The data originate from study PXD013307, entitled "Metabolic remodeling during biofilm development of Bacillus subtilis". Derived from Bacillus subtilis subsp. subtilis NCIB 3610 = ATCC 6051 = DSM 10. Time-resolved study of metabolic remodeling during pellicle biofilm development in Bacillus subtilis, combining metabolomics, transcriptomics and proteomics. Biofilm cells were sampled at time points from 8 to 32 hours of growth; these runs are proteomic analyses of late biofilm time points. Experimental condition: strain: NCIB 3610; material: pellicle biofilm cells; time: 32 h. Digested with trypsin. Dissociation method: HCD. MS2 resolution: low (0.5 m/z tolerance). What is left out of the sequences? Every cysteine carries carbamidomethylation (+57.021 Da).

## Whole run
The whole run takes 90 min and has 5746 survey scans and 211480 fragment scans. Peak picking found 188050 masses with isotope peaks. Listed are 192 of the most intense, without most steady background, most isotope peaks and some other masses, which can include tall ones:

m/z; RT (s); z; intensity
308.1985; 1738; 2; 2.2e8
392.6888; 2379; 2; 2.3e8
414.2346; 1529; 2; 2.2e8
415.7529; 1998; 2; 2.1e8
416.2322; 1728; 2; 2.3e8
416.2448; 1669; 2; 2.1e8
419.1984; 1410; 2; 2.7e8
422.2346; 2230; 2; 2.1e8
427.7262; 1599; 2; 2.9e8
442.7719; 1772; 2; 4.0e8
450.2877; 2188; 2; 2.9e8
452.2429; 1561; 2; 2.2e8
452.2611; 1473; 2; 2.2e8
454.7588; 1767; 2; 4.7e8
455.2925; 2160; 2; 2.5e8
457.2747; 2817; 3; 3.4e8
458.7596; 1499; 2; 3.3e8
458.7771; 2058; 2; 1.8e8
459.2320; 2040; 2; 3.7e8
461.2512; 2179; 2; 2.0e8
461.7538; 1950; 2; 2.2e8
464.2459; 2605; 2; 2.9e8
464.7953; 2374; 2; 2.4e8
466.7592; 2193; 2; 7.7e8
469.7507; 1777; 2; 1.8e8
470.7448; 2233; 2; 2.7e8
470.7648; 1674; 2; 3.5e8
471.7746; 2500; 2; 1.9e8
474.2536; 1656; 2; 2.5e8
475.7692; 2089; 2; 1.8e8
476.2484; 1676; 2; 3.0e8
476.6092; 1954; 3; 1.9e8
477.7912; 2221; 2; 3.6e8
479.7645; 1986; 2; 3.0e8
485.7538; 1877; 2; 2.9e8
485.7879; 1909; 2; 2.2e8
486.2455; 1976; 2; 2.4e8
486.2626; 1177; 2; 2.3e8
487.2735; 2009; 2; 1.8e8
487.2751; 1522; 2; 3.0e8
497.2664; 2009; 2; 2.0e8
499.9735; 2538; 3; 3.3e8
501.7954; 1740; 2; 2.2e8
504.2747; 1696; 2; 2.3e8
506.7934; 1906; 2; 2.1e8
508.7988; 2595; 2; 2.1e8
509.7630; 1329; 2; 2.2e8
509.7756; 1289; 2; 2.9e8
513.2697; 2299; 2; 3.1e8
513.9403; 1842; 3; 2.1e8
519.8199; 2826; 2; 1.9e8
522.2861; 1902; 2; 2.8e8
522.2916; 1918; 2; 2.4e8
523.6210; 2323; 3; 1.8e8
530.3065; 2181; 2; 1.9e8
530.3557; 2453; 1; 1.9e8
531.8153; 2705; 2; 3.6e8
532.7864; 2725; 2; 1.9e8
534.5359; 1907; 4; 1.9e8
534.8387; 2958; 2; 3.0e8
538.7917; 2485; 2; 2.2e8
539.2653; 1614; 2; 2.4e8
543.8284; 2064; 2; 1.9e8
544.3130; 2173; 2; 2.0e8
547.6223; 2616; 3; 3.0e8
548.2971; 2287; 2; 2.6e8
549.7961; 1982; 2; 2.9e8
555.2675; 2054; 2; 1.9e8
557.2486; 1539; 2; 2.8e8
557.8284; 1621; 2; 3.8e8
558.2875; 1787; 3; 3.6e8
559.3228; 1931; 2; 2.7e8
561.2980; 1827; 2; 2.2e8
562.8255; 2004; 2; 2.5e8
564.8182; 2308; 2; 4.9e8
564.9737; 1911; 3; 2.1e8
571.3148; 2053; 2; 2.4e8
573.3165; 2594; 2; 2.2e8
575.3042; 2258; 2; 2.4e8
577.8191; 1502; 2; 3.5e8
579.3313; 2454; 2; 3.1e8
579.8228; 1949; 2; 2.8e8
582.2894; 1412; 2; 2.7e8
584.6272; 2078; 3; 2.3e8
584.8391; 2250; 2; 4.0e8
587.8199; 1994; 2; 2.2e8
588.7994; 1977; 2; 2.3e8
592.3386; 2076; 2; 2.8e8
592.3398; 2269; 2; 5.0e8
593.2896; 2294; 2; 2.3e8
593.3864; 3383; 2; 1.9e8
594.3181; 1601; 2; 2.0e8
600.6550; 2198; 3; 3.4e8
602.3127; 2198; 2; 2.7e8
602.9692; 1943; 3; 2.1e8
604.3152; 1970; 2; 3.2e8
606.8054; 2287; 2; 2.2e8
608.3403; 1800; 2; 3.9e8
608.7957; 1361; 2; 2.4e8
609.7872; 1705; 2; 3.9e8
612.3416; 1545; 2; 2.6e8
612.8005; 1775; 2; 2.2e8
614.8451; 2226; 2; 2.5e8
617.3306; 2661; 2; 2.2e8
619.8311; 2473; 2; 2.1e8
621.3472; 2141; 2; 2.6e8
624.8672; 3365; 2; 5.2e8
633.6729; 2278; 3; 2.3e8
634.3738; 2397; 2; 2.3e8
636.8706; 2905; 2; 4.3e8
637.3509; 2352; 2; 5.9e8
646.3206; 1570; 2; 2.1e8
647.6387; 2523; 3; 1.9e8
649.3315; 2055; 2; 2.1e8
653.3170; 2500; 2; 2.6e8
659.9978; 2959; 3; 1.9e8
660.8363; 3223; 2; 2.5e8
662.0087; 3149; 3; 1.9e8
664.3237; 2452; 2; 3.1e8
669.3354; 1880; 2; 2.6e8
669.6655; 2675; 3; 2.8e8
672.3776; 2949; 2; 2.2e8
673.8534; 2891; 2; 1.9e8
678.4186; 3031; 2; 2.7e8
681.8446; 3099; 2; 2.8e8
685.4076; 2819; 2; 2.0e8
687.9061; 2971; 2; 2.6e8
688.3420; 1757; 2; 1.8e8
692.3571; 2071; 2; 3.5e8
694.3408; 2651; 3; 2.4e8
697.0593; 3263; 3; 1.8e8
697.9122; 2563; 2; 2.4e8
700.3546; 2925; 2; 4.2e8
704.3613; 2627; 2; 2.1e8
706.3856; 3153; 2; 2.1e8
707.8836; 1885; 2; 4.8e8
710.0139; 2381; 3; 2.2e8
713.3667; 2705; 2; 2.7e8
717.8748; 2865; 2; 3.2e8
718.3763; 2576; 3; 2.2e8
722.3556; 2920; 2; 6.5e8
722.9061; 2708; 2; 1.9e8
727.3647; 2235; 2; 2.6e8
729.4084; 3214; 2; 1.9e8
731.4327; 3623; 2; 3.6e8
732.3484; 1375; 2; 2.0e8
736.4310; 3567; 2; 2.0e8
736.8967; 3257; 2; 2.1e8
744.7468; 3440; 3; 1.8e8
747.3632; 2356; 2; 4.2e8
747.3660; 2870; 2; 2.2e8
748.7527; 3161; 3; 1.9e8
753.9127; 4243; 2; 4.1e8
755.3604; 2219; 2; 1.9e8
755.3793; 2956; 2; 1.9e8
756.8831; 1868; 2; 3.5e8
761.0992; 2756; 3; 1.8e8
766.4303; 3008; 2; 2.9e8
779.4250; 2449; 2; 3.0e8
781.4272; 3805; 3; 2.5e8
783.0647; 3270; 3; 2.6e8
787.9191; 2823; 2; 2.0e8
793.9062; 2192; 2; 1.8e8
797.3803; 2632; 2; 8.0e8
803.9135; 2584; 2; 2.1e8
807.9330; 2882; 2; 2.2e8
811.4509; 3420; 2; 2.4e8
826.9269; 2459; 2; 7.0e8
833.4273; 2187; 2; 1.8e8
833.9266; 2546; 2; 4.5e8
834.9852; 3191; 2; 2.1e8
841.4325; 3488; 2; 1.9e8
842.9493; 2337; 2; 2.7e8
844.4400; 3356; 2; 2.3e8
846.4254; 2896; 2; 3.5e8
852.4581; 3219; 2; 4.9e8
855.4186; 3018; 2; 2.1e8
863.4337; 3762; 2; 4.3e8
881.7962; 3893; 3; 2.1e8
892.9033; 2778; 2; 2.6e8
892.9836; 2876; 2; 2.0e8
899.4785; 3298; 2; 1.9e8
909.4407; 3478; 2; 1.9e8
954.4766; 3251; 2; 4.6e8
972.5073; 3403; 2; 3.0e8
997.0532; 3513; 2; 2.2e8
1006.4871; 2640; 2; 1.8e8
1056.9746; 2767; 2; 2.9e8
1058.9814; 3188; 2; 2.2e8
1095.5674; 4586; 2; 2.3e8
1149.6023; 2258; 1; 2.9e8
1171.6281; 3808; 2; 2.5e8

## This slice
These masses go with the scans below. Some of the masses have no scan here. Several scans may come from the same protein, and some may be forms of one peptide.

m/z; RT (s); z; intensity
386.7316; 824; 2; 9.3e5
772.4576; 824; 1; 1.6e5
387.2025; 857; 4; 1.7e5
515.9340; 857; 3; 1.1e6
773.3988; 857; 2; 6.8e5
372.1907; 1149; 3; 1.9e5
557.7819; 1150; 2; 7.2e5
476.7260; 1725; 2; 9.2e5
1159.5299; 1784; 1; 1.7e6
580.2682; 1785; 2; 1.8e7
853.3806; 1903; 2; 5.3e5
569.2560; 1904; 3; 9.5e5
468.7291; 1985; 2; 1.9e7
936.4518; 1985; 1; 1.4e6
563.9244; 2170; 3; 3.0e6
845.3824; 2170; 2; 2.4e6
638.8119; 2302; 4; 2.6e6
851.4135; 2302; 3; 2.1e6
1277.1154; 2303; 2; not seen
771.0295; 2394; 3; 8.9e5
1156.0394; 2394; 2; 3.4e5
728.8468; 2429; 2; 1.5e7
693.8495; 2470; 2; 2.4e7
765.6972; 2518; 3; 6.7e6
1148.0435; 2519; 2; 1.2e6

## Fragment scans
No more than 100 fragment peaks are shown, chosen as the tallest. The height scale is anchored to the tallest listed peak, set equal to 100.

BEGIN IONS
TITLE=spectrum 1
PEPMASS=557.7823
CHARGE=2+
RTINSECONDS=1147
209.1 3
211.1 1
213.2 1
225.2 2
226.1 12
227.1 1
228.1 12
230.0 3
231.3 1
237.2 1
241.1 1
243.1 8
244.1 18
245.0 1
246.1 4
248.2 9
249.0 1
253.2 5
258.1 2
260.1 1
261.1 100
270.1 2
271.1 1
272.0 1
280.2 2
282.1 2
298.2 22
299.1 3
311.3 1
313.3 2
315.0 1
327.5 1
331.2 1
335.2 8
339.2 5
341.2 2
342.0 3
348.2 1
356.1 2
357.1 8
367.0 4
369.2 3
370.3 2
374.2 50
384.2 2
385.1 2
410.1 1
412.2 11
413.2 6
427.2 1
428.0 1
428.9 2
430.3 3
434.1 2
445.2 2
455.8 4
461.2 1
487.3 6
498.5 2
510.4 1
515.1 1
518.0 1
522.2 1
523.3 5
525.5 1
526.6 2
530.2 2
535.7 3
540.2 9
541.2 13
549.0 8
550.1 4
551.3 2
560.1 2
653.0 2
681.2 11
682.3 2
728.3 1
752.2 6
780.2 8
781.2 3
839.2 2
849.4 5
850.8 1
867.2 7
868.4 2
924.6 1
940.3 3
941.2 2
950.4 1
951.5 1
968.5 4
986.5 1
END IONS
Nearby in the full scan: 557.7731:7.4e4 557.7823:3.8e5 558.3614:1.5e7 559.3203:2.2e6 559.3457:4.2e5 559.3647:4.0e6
Assigned peaks:
* 681.2 = b(5)
* 248.2 = y(2)
* 549.0 = prec-H2O 2+
* 780.2 = b(6)
* 335.2 = y(3)
* 867.2 = b(7)
* 849.4 = b(7)-H2O
* 968.5 = b(8)
* 369.2 = b(3)-H2O
* 940.3 = a(8)
* 781.2 = b(6) isotope
* 682.3 = b(5) isotope
Best match: TREYMVSTK
Conf.: 90%
Alternative assignments: none

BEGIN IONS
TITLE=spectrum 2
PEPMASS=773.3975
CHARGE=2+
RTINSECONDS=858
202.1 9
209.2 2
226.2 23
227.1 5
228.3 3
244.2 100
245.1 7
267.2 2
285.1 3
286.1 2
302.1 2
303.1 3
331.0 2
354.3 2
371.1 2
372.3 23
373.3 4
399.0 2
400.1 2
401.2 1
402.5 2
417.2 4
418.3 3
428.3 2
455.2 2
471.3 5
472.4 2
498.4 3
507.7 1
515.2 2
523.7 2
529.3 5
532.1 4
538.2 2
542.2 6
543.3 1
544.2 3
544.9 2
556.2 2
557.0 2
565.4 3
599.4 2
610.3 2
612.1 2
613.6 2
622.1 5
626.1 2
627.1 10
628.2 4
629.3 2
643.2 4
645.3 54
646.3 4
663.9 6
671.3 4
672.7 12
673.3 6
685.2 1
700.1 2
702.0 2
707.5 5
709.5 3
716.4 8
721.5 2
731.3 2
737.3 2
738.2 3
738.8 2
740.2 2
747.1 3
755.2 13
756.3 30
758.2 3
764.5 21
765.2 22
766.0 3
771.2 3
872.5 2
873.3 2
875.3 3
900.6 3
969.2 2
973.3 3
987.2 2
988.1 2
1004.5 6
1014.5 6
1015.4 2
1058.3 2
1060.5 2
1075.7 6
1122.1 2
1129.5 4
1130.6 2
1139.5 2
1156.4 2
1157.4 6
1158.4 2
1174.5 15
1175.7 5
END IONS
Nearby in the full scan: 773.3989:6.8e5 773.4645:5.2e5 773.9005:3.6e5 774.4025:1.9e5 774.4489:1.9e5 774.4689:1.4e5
Assigned peaks:
* 244.2 = y(2)
* 756.3 = b(7)-H2O
* 372.3 = y(3)
* 226.2 = y(2)-H2O
* 765.2 = prec-NH3 2+
* 764.5 = prec-H2O 2+
* 1174.5 = b(11)
* 672.7 = y(12) 2+
* 202.1 = b(2)
* 1004.5 = b(9)
* 1014.5 = y(9)
* 1175.7 = b(11) isotope
* 471.3 = y(4)
* 417.2 = b(4)
* 373.3 = y(3) isotope
* 532.1 = b(5)
* 1129.5 = y(10)
* 671.3 = y(6)
* 303.1 = b(3)
* 565.4 = y(10) 2+
* 285.1 = b(3)-H2O
* 900.6 = y(8)
* 1015.4 = y(9) isotope
* 354.3 = y(3)-H2O
* 1130.6 = y(10) isotope
* 472.4 = y(4) isotope
Best match: NSTNDNKTEAVKPK
Conf.: 99%
Alternative assignments: none

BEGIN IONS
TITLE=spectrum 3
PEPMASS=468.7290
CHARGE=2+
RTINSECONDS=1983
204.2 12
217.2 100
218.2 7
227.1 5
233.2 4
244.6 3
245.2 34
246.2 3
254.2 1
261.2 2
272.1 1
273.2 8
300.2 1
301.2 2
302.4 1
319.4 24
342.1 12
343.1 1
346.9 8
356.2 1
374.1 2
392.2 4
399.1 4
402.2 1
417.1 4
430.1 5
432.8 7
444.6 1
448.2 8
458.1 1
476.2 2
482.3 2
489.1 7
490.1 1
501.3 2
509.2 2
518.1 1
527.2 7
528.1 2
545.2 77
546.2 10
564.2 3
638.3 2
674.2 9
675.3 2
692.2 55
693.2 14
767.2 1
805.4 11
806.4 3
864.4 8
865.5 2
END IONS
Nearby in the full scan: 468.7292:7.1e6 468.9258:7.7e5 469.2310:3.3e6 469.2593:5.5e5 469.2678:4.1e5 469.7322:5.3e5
Assigned peaks:
* 217.2 = a(2)
* 545.2 = y(5)
* 692.2 = y(6)
* 245.2 = b(2)
* 319.4 = y(3)
* 693.2 = y(6) isotope
* 204.2 = y(2)
* 805.4 = y(7)
* 546.2 = y(5) isotope
* 674.2 = y(6)-H2O
* 346.9 = y(6) 2+
* 273.2 = y(5) 2+
* 448.2 = y(4)
* 527.2 = y(5)-H2O
* 489.1 = b(4)
* 227.1 = b(2)-H2O
* 430.1 = y(4)-H2O
* 392.2 = b(3)
* 806.4 = y(7) isotope
* 374.1 = b(3)-H2O
* 301.2 = y(3)-H2O
* 528.1 = y(5)-H2O isotope
* 490.1 = b(4) isotope
Best match: MLFPEDGK
Conf.: 99%
Alternative assignments: none

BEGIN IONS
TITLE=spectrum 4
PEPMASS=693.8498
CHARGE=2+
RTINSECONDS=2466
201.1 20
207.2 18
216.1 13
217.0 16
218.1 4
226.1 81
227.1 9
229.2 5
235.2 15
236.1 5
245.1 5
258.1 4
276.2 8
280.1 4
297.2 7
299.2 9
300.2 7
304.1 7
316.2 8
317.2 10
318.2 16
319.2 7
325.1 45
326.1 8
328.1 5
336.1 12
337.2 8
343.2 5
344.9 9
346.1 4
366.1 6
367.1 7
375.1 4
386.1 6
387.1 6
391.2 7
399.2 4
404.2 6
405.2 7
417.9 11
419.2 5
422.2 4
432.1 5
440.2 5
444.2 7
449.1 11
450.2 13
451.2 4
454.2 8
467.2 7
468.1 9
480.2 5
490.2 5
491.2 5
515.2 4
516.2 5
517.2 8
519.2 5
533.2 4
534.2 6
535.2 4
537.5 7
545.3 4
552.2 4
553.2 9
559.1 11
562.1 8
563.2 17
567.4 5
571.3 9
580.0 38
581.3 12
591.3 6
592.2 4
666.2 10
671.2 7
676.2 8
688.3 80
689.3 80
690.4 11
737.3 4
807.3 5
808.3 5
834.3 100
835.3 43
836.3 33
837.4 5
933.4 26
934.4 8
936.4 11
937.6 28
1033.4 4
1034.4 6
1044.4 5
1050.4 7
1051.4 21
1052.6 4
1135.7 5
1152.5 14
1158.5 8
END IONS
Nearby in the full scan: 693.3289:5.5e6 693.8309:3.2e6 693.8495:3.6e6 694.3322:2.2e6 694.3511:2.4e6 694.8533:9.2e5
Assigned peaks:
* 834.3 = y(7)
* 835.3 = y(7) isotope
* 580.0 = y(10) 2+
* 933.4 = y(8)
* 201.1 = a(2)
* 417.9 = y(7) 2+
* 666.2 = y(5)
* 553.2 = b(5)
* 276.2 = y(2)
* 1158.5 = y(10)
* 454.2 = b(4)
* 934.4 = y(8) isotope
* 391.2 = y(3)
* 229.2 = b(2)
* 519.2 = y(4)
* 258.1 = y(2)-H2O
* 737.3 = y(6)
Best match: DLPQVPAFQDEK
Conf.: 99%
Alternative assignments: none

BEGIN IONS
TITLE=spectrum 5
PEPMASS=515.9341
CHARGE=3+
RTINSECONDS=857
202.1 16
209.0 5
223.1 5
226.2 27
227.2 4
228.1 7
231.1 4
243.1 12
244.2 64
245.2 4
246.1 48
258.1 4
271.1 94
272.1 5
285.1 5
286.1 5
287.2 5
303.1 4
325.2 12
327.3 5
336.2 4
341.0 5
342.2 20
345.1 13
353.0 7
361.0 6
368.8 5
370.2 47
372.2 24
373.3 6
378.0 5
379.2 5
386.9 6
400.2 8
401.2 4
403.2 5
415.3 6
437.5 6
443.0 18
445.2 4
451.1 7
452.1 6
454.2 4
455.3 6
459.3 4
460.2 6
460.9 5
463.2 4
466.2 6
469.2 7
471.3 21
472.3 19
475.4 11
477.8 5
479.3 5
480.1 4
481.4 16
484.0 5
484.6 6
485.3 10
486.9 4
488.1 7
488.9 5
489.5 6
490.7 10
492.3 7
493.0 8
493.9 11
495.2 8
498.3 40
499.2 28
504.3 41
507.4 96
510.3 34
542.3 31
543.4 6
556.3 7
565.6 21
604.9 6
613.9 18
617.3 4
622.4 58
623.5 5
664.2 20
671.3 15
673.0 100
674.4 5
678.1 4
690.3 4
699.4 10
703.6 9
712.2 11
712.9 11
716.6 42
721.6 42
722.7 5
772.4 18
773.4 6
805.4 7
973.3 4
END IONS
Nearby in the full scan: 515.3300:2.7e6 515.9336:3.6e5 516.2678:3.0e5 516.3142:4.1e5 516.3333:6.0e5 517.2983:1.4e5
The same neutral mass as scan 2, at another charge and at about the same time. The peaks in common include that scan's b(2), b(3), y(2), y(3), y(4), y(6), y(10) 2+ and y(12) 2+.
Assigned peaks:
* 673.0 = y(12) 2+
* 244.2 = y(2)
* 622.4 = y(11) 2+
* 716.6 = y(13) 2+
* 542.3 = y(5)
* 226.2 = y(2)-H2O
* 372.2 = y(3)
* 471.3 = y(4)
* 565.6 = y(10) 2+
* 772.4 = y(7)
* 202.1 = b(2)
* 671.3 = y(6)
* 493.9 = b(9)-H2O 2+
* 400.2 = b(4)-NH3
* 373.3 = y(3) isotope
* 773.4 = y(7) isotope
* 543.4 = y(5) isotope
* 286.1 = b(3)-NH3
* 285.1 = b(3)-H2O
* 303.1 = b(3)
Best match: NSTNDNKTEAVKPK
Conf.: 99%
Alternative assignments: none

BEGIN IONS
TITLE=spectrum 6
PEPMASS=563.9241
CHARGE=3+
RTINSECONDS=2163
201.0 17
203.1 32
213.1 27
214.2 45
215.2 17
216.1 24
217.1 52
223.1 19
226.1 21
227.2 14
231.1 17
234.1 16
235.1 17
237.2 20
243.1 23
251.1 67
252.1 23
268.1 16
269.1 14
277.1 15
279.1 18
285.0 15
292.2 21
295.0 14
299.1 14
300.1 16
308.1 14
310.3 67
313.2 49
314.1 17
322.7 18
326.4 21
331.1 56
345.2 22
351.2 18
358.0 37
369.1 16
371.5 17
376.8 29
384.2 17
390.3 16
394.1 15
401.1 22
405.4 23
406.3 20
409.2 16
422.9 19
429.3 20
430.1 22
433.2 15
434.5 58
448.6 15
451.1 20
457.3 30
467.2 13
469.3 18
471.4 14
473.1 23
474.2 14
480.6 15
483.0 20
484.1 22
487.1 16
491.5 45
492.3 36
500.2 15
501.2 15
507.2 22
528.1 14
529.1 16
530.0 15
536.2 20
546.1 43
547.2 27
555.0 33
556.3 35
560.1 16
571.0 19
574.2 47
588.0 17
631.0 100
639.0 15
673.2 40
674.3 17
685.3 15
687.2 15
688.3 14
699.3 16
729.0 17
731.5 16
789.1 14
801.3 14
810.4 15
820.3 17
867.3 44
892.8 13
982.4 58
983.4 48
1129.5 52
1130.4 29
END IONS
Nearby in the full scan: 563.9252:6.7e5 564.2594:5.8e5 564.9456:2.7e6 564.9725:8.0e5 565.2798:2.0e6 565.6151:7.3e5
Assigned peaks:
* 631.0 = y(10) 2+
* 310.3 = y(2)
* 434.5 = y(7) 2+
* 982.4 = y(8)
* 331.1 = b(3)
* 1129.5 = y(9)
* 217.1 = b(2)
* 574.2 = y(4)
* 491.5 = y(8) 2+
* 867.3 = y(7)
* 673.2 = y(5)
* 1130.4 = y(9) isotope
* 473.1 = y(3)
* 430.1 = b(4)
* 674.3 = y(5) isotope
* 810.4 = y(6)
Best match: DTNVMFDGHVTYYK
Conf.: 99%
Alternative assignments: none

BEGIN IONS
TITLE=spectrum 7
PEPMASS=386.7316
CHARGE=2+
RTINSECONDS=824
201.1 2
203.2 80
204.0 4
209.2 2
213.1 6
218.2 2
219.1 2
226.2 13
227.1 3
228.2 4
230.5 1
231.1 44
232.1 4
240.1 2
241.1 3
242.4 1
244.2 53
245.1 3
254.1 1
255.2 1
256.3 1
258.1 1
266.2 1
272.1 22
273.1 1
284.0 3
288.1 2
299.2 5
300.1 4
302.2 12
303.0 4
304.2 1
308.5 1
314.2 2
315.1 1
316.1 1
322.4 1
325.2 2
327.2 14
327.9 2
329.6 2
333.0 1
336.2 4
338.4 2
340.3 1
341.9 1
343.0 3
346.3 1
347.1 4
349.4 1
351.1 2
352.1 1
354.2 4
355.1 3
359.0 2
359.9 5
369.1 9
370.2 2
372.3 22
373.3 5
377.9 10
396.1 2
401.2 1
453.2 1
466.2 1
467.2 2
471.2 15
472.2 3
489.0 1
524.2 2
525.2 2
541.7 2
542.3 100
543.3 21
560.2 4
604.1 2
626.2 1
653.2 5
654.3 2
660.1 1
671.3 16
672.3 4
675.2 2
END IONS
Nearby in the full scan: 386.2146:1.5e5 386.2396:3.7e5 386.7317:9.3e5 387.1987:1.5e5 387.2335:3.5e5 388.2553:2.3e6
Relative to scan 2, the neutral mass is about 773.33 Da lighter. The peaks in common include that scan's y(2), y(3), y(4) and y(6). Shifted by that mass: that scan's b(9) to 231.1 (b(2) here).
Assigned peaks:
* 542.3 = y(5)
* 203.2 = a(2)
* 244.2 = y(2)
* 231.1 = b(2)
* 272.1 = y(5) 2+
* 372.3 = y(3)
* 543.3 = y(5) isotope
* 671.3 = y(6)
* 471.2 = y(4)
* 327.2 = y(6)-H2O 2+
* 226.2 = y(2)-H2O
* 302.2 = b(3)
* 377.9 = prec-H2O 2+
* 213.1 = b(2)-H2O
* 672.3 = y(6) isotope
* 472.2 = y(4) isotope
* 284.0 = b(3)-H2O
Best match: TEAVKPK
Conf.: 99%
Alternative assignments: none

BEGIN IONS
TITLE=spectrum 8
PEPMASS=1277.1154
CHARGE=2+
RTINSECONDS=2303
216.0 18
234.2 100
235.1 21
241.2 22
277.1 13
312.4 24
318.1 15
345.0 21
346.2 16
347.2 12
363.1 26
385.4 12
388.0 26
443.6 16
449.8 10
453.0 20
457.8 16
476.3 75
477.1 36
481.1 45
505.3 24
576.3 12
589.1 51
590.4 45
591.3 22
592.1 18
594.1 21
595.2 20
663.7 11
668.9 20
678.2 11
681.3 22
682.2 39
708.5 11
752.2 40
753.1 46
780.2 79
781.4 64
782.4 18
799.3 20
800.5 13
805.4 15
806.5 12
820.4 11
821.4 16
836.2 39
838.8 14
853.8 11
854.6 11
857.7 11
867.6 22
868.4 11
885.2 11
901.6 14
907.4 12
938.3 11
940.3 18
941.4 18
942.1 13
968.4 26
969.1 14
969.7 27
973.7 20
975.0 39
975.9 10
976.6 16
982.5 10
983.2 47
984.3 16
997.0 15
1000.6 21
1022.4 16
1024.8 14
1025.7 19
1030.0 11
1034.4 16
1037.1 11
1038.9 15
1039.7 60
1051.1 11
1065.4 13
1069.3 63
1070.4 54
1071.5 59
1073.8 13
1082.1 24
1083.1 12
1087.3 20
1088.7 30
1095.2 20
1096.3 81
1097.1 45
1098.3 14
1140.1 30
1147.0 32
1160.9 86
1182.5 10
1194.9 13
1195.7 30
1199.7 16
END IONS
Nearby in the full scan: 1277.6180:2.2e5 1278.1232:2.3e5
Assigned peaks:
* 234.2 = y(2)
* 1096.3 = b(9)
* 780.2 = b(6)
* 476.3 = y(4)
* 1069.3 = y(9)
* 1070.4 = y(9) isotope
* 589.1 = y(5)
* 1097.1 = b(9) isotope
* 752.2 = y(6)
* 968.4 = b(8)
* 363.1 = y(3)
* 681.3 = b(5)
* 345.0 = y(3)-H2O
* 216.0 = y(2)-H2O
* 940.3 = a(8)
Best match: TREYMVSTKEEEPGYYLLESK as its M+1 isotope
Conf.: 99%
Alternative assignments: none

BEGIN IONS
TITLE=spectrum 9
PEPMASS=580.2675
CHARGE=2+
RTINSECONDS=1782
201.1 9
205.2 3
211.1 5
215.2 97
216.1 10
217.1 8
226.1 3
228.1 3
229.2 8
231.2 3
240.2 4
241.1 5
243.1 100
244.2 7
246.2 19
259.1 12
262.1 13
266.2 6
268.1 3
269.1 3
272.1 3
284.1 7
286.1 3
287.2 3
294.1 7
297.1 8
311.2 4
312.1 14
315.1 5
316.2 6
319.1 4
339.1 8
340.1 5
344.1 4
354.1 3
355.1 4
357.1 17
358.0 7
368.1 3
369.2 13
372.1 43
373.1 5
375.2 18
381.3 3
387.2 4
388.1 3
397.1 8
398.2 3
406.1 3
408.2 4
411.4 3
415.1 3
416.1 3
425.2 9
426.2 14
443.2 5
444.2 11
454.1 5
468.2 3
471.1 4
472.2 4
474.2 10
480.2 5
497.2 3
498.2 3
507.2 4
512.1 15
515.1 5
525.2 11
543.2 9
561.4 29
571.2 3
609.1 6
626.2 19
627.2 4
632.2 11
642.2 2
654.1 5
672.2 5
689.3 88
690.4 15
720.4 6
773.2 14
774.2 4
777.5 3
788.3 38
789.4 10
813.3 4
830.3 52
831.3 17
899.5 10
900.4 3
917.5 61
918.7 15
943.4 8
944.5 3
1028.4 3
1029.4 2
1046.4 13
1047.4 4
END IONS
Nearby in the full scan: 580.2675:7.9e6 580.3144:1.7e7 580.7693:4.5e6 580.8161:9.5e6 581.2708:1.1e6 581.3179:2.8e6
Assigned peaks:
* 830.3 = y(7)
* 626.2 = y(5)
* 831.3 = y(7) isotope
* 512.1 = y(4)
* 312.1 = b(3)-H2O
* 773.2 = y(6)
* 262.1 = y(2)
* 369.2 = b(4)-H2O
* 425.2 = y(3)
* 943.4 = y(8)
* 627.2 = y(5) isotope
* 387.2 = b(4)
* 774.2 = y(6) isotope
* 944.5 = y(8) isotope
Best match: ESIGFNSYDK
Conf.: 90%
Alternative assignments: none

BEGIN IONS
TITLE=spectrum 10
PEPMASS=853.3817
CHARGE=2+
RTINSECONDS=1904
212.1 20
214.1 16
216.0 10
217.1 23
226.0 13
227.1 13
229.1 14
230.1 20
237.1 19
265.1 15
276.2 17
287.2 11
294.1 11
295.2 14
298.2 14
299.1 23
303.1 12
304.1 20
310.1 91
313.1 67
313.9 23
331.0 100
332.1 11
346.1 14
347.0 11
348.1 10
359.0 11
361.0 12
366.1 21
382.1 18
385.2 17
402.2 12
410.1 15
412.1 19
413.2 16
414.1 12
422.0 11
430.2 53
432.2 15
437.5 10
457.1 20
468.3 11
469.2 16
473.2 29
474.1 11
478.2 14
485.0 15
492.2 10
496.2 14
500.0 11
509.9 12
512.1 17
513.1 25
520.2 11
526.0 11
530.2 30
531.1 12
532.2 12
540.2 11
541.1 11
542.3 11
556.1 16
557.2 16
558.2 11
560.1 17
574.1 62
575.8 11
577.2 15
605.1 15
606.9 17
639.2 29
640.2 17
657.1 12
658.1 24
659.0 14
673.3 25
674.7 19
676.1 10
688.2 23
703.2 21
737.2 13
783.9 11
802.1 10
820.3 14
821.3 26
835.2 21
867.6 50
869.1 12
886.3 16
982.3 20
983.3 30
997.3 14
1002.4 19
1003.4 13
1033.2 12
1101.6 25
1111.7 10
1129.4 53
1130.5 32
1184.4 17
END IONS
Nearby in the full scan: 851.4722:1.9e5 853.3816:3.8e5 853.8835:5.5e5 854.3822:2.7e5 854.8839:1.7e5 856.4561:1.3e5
Compared with scan 6, this peptide measures about 16.00 Da heavier. The peaks in common include that scan's b(4), y(2), y(3), y(4), y(5), y(7), y(8) and y(9).
Assigned peaks:
* 331.0 = b(3)
* 310.1 = y(2)
* 313.1 = b(3)-H2O
* 574.1 = y(4)
* 1129.4 = y(9)
* 430.2 = b(4)
* 867.6 = y(7)
* 1130.5 = y(9) isotope
* 473.2 = y(3)
* 821.3 = b(7)-H2O
* 673.3 = y(5)
* 217.1 = b(2)
* 982.3 = y(8)
* 412.1 = b(4)-H2O
* 560.1 = b(5)-NH3
* 577.2 = b(5)
* 1033.2 = b(9)
* 303.1 = a(3)
* 402.2 = a(4)
* 474.1 = y(3) isotope
Best match: DTNVM[+15.9949]FDGHVTYYK
Conf.: 99%
Alternative assignments: none

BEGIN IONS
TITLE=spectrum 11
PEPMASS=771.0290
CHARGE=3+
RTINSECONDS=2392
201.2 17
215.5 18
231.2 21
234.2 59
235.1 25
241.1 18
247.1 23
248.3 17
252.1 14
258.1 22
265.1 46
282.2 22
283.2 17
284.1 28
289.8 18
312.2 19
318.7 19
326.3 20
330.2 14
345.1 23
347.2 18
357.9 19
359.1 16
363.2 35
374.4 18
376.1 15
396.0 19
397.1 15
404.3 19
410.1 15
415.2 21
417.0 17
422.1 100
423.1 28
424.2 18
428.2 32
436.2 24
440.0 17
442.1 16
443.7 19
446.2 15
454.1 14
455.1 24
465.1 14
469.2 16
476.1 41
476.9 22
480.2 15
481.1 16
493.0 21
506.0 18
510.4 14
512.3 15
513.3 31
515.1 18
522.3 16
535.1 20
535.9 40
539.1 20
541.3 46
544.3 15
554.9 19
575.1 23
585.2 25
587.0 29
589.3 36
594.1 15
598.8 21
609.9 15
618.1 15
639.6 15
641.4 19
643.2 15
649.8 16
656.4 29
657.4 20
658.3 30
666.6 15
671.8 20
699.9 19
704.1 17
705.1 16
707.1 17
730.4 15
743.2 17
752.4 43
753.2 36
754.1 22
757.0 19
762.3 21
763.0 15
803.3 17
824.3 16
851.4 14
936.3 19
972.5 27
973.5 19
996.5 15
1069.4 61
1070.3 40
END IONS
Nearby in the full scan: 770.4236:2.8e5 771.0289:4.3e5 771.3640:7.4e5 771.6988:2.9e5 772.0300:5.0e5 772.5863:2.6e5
Assigned peaks:
* 422.1 = b(3)-H2O
* 1069.4 = y(9)
* 234.2 = y(2)
* 265.1 = a(2)
* 752.4 = y(6)
* 476.1 = y(4)
* 1070.3 = y(9) isotope
* 589.3 = y(5)
* 363.2 = y(3)
* 428.2 = b(7) 2+
* 423.1 = b(3)-H2O isotope
* 972.5 = y(8)
* 539.1 = b(4)
* 973.5 = y(8) isotope
* 440.0 = b(3)
Best match: EYM[+15.9949]VSTKEEEPGYYLLESK
Conf.: 99%
Alternative assignments: none

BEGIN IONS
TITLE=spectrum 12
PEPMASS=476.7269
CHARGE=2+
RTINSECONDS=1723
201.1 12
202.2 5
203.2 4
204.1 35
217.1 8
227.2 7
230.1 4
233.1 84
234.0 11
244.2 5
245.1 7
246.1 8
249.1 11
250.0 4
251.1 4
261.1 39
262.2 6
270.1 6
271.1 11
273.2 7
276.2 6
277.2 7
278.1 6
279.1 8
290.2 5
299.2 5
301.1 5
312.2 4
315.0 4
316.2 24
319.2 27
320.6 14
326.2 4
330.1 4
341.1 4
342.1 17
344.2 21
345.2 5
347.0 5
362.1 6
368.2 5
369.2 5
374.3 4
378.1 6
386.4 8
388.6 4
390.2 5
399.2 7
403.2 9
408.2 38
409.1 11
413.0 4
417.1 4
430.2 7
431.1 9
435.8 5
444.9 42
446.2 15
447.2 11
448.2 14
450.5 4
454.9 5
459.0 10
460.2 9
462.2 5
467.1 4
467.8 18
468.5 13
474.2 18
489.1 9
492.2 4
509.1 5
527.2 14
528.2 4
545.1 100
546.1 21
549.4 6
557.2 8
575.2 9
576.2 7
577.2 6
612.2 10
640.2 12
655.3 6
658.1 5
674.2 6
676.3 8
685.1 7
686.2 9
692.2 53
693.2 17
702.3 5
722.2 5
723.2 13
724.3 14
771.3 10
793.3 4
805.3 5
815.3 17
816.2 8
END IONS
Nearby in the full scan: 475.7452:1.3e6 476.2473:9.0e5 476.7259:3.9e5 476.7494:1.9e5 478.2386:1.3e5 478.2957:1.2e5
Against scan 3, the neutral mass is about 16.00 Da heavier. Recurring here: that scan's y(2), y(3), y(4), y(5) and y(6). Shifted by that mass: scan 3's b(2) to 261.1, b(3) to 408.2.
Assigned peaks:
* 545.1 = y(5)
* 233.1 = a(2)
* 692.2 = y(6)
* 261.1 = b(2)
* 408.2 = b(3)
* 204.1 = y(2)
* 319.2 = y(3)
* 546.1 = y(5) isotope
* 467.8 = prec-H2O 2+
* 693.2 = y(6) isotope
* 448.2 = y(4)
* 409.1 = b(3) isotope
* 403.2 = y(7) 2+
* 430.2 = y(4)-H2O
* 301.1 = y(3)-H2O
* 390.2 = b(3)-H2O
Best match: M[+15.9949]LFPEDGK
Conf.: 99%
Alternative assignments: none

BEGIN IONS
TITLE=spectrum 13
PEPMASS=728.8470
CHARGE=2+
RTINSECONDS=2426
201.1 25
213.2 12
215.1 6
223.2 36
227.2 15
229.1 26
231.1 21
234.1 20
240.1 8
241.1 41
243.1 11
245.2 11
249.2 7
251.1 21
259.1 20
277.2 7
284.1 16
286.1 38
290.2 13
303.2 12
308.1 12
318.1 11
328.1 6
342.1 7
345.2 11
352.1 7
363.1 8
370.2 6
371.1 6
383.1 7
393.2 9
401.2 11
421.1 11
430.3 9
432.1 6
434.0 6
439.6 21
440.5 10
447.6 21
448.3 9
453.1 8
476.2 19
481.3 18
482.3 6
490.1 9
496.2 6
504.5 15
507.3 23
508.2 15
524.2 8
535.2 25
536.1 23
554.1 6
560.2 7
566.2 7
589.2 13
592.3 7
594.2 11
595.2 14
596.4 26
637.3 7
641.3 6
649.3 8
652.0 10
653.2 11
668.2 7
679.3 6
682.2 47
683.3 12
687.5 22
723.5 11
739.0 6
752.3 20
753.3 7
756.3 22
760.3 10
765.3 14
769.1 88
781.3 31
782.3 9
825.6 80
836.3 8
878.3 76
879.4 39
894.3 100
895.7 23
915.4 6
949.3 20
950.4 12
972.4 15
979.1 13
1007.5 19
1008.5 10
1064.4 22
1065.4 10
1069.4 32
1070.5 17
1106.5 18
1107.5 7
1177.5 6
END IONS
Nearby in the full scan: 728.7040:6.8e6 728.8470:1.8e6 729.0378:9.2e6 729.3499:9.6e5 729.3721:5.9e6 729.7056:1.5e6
Against scan 11, the neutral mass is about 854.39 Da lighter. Recurring here: scan 11's y(2), y(3), y(4), y(5), y(6), y(8) and y(9).
Assigned peaks:
* 241.1 = b(2)-H2O
* 1069.4 = y(9)
* 535.2 = y(9) 2+
* 231.1 = a(2)
* 259.1 = b(2)
* 234.1 = y(2)
* 752.3 = y(6)
* 476.2 = y(4)
* 1070.5 = y(9) isotope
* 972.4 = y(8)
* 589.2 = y(5)
* 345.2 = y(3)-H2O
* 524.2 = b(5)-H2O
* 363.1 = y(3)
* 753.3 = y(6) isotope
* 915.4 = y(7)
* 370.2 = b(3)-H2O
Best match: EEEPGYYLLESK
Conf.: 90%
Alternative assignments: none

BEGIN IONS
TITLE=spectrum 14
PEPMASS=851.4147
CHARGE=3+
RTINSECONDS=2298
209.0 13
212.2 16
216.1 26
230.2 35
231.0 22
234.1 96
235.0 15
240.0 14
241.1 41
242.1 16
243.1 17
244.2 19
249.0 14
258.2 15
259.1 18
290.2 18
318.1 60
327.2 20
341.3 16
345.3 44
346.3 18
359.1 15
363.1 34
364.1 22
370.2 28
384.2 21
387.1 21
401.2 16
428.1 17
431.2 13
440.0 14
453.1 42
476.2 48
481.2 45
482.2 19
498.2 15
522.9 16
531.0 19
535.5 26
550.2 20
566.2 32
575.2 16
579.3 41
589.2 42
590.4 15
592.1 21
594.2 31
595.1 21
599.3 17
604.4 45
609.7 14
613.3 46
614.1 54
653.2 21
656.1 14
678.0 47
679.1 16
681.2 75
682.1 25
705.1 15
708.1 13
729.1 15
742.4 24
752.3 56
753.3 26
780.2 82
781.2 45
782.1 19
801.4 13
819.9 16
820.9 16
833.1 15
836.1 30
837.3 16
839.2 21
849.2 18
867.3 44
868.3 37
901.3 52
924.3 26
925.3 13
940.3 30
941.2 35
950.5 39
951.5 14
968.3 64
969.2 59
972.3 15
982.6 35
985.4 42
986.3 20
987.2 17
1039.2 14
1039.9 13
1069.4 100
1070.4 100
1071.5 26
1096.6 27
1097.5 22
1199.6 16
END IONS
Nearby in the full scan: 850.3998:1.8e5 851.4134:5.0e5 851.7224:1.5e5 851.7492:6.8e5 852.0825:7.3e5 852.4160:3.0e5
Relative to scan 13, the neutral mass is about 1095.54 Da heavier. The peaks in common include that scan's y(2), y(3), y(4), y(5), y(6), y(8) and y(9).
Assigned peaks:
* 1069.4 = y(9)
* 234.1 = y(2)
* 780.2 = b(6)
* 681.2 = b(5)
* 968.3 = b(8)
* 752.3 = y(6)
* 901.3 = b(15) 2+
* 476.2 = y(4)
* 678.0 = b(11) 2+
* 613.3 = b(10) 2+
* 781.2 = b(6) isotope
* 867.3 = b(7)
* 589.2 = y(5)
* 982.6 = b(16) 2+
* 363.1 = y(3)
* 216.1 = y(2)-H2O
* 753.3 = y(6) isotope
* 682.1 = b(5) isotope
* 742.4 = b(12) 2+
* 653.2 = a(5)
* 387.1 = b(3)
* 550.2 = b(4)
* 972.3 = y(8)
* 359.1 = a(3)
Best match: TREYMVSTKEEEPGYYLLESK
Conf.: 99%
Alternative assignments: none

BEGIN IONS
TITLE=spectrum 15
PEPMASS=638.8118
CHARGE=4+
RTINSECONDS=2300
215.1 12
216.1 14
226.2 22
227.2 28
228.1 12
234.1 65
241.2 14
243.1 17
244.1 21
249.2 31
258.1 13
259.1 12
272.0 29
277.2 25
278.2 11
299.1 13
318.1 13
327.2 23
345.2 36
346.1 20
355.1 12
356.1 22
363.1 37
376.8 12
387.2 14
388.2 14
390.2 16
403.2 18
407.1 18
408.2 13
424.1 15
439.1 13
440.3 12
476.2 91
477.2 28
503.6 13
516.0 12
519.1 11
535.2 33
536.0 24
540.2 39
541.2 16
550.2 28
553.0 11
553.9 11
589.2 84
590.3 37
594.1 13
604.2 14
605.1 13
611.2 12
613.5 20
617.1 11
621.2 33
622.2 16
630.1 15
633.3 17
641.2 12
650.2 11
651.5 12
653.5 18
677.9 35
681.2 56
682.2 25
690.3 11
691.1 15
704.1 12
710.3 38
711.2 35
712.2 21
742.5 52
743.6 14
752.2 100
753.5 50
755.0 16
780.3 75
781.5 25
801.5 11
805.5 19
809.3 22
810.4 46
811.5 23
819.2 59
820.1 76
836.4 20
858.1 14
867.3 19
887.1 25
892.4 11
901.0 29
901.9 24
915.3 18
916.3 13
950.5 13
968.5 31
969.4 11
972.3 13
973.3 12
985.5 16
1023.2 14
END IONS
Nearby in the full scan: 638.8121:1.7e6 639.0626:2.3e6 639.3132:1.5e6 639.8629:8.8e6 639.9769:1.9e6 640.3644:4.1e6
The same neutral mass as scan 14, in a different charge state and at about the same time. Recurring here: scan 14's b(11) 2+, b(12) 2+, b(15) 2+, y(2), y(3), y(4), y(5) and y(6).
Assigned peaks:
* 752.2 = y(6)
* 476.2 = y(4)
* 589.2 = y(5)
* 780.3 = b(6)
* 234.1 = y(2)
* 819.2 = b(14) 2+
* 681.2 = b(5)
* 742.5 = b(12) 2+
* 363.1 = y(3)
* 590.3 = y(5) isotope
* 677.9 = b(11) 2+
* 968.5 = b(8)
* 901.0 = b(15) 2+
* 550.2 = b(4)
* 477.2 = y(4) isotope
* 781.5 = b(6) isotope
* 887.1 = y(15) 2+
* 682.2 = b(5) isotope
* 613.5 = b(10) 2+
* 867.3 = b(7)
* 915.3 = y(7)
* 387.2 = b(3)
* 916.3 = y(7) isotope
* 258.1 = b(2)
* 969.4 = b(8) isotope
Best match: TREYMVSTKEEEPGYYLLESK
Conf.: 99%
Alternative assignments: none

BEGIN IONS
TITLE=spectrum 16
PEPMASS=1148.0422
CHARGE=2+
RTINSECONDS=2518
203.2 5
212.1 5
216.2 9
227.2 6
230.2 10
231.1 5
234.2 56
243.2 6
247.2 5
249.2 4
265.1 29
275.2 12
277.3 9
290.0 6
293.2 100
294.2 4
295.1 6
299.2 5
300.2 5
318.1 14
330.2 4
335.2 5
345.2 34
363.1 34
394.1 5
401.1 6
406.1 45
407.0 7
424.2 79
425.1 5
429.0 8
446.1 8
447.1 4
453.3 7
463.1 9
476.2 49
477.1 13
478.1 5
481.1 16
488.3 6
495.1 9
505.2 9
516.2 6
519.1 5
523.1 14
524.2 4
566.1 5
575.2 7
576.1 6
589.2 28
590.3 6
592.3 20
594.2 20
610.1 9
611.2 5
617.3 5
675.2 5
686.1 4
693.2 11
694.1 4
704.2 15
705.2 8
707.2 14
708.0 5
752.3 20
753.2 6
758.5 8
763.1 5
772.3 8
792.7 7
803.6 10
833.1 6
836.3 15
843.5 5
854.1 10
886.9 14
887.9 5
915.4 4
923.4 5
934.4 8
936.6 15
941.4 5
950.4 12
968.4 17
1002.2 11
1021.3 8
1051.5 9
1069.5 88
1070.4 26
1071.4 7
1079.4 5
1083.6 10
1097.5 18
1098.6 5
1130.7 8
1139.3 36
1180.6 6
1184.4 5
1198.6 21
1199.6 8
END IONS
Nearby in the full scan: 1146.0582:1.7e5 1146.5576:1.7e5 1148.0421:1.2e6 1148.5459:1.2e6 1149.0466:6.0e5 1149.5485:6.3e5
Relative to scan 11, the neutral mass is about 16.00 Da lighter. Recurring here: that scan's y(2), y(3), y(4), y(5), y(6) and y(9). Moved by the same mass: scan 11's b(3) to 424.2, b(4) to 523.1.
Assigned peaks:
* 293.2 = b(2)
* 1069.5 = y(9)
* 424.2 = b(3)
* 234.2 = y(2)
* 476.2 = y(4)
* 406.1 = b(3)-H2O
* 1139.3 = prec-H2O 2+
* 345.2 = y(3)-H2O
* 363.1 = y(3)
* 265.1 = a(2)
* 589.2 = y(5)
* 1070.4 = y(9) isotope
* 1198.6 = y(10)
* 752.3 = y(6)
* 592.3 = b(5)-H2O
* 1097.5 = b(9)
* 968.4 = b(8)
* 936.6 = y(16) 2+
* 886.9 = y(15) 2+
* 523.1 = b(4)
* 477.1 = y(4) isotope
* 275.2 = b(2)-H2O
* 950.4 = b(8)-H2O
* 1002.2 = y(17) 2+
* 693.2 = b(6)-H2O
* 1083.6 = y(18) 2+
* 505.2 = b(4)-H2O
* 216.2 = y(2)-H2O
* 610.1 = b(5)
* 1051.5 = y(9)-H2O
* 495.1 = a(4)
* 1199.6 = y(10) isotope
* 772.3 = b(13) 2+
* 407.0 = b(3)-H2O isotope
* 753.2 = y(6) isotope
* 1180.6 = y(10)-H2O
* 590.3 = y(5) isotope
* 425.1 = b(3) isotope
* 1098.6 = b(9) isotope
* 611.2 = b(5) isotope
* 1079.4 = b(9)-H2O
* 694.1 = b(6)-H2O isotope
* 524.2 = b(4) isotope
* 915.4 = y(7)
Best match: EYMVSTKEEEPGYYLLESK
Conf.: 99%
Alternative assignments: none

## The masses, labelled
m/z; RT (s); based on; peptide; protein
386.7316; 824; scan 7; TEAVKPK; yvcA
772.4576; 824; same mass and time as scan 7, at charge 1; TEAVKPK; yvcA
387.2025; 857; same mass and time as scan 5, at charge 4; NSTNDNKTEAVKPK; yvcA
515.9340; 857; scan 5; NSTNDNKTEAVKPK; yvcA
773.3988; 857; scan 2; NSTNDNKTEAVKPK; yvcA
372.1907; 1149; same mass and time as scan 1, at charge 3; TREYMVSTK; yvcA
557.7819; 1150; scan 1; TREYMVSTK; yvcA
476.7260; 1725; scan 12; M[+15.9949]LFPEDGK; yvcA
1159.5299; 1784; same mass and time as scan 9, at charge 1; ESIGFNSYDK; yvcA
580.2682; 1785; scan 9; ESIGFNSYDK; yvcA
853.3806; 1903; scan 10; DTNVM[+15.9949]FDGHVTYYK; yvcA
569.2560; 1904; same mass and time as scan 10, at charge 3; DTNVM[+15.9949]FDGHVTYYK; yvcA
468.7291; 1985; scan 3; MLFPEDGK; yvcA
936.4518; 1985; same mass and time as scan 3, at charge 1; MLFPEDGK; yvcA
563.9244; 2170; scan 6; DTNVMFDGHVTYYK; yvcA
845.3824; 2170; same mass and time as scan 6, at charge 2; DTNVMFDGHVTYYK; yvcA
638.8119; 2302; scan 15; TREYMVSTKEEEPGYYLLESK; yvcA
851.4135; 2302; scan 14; TREYMVSTKEEEPGYYLLESK; yvcA
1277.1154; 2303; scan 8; TREYMVSTKEEEPGYYLLESK as its M+1 isotope; yvcA
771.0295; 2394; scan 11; EYM[+15.9949]VSTKEEEPGYYLLESK; yvcA
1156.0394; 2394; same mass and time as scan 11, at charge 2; EYM[+15.9949]VSTKEEEPGYYLLESK; yvcA
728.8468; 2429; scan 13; EEEPGYYLLESK; yvcA
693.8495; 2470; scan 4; DLPQVPAFQDEK; yvcA
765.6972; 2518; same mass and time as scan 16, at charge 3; EYMVSTKEEEPGYYLLESK; yvcA
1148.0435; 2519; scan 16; EYMVSTKEEEPGYYLLESK; yvcA

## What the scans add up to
- Scans 1, 2, 3, 4, 5, 6, 7, 8, 9, 10, 11, 12, 13, 14, 15 and 16: 10 peptides of Putative lipoprotein YvcA (yvcA, O06965). These scans cover residues 27-40, 46-78, 84-91 and 105-128 of its 241 residues.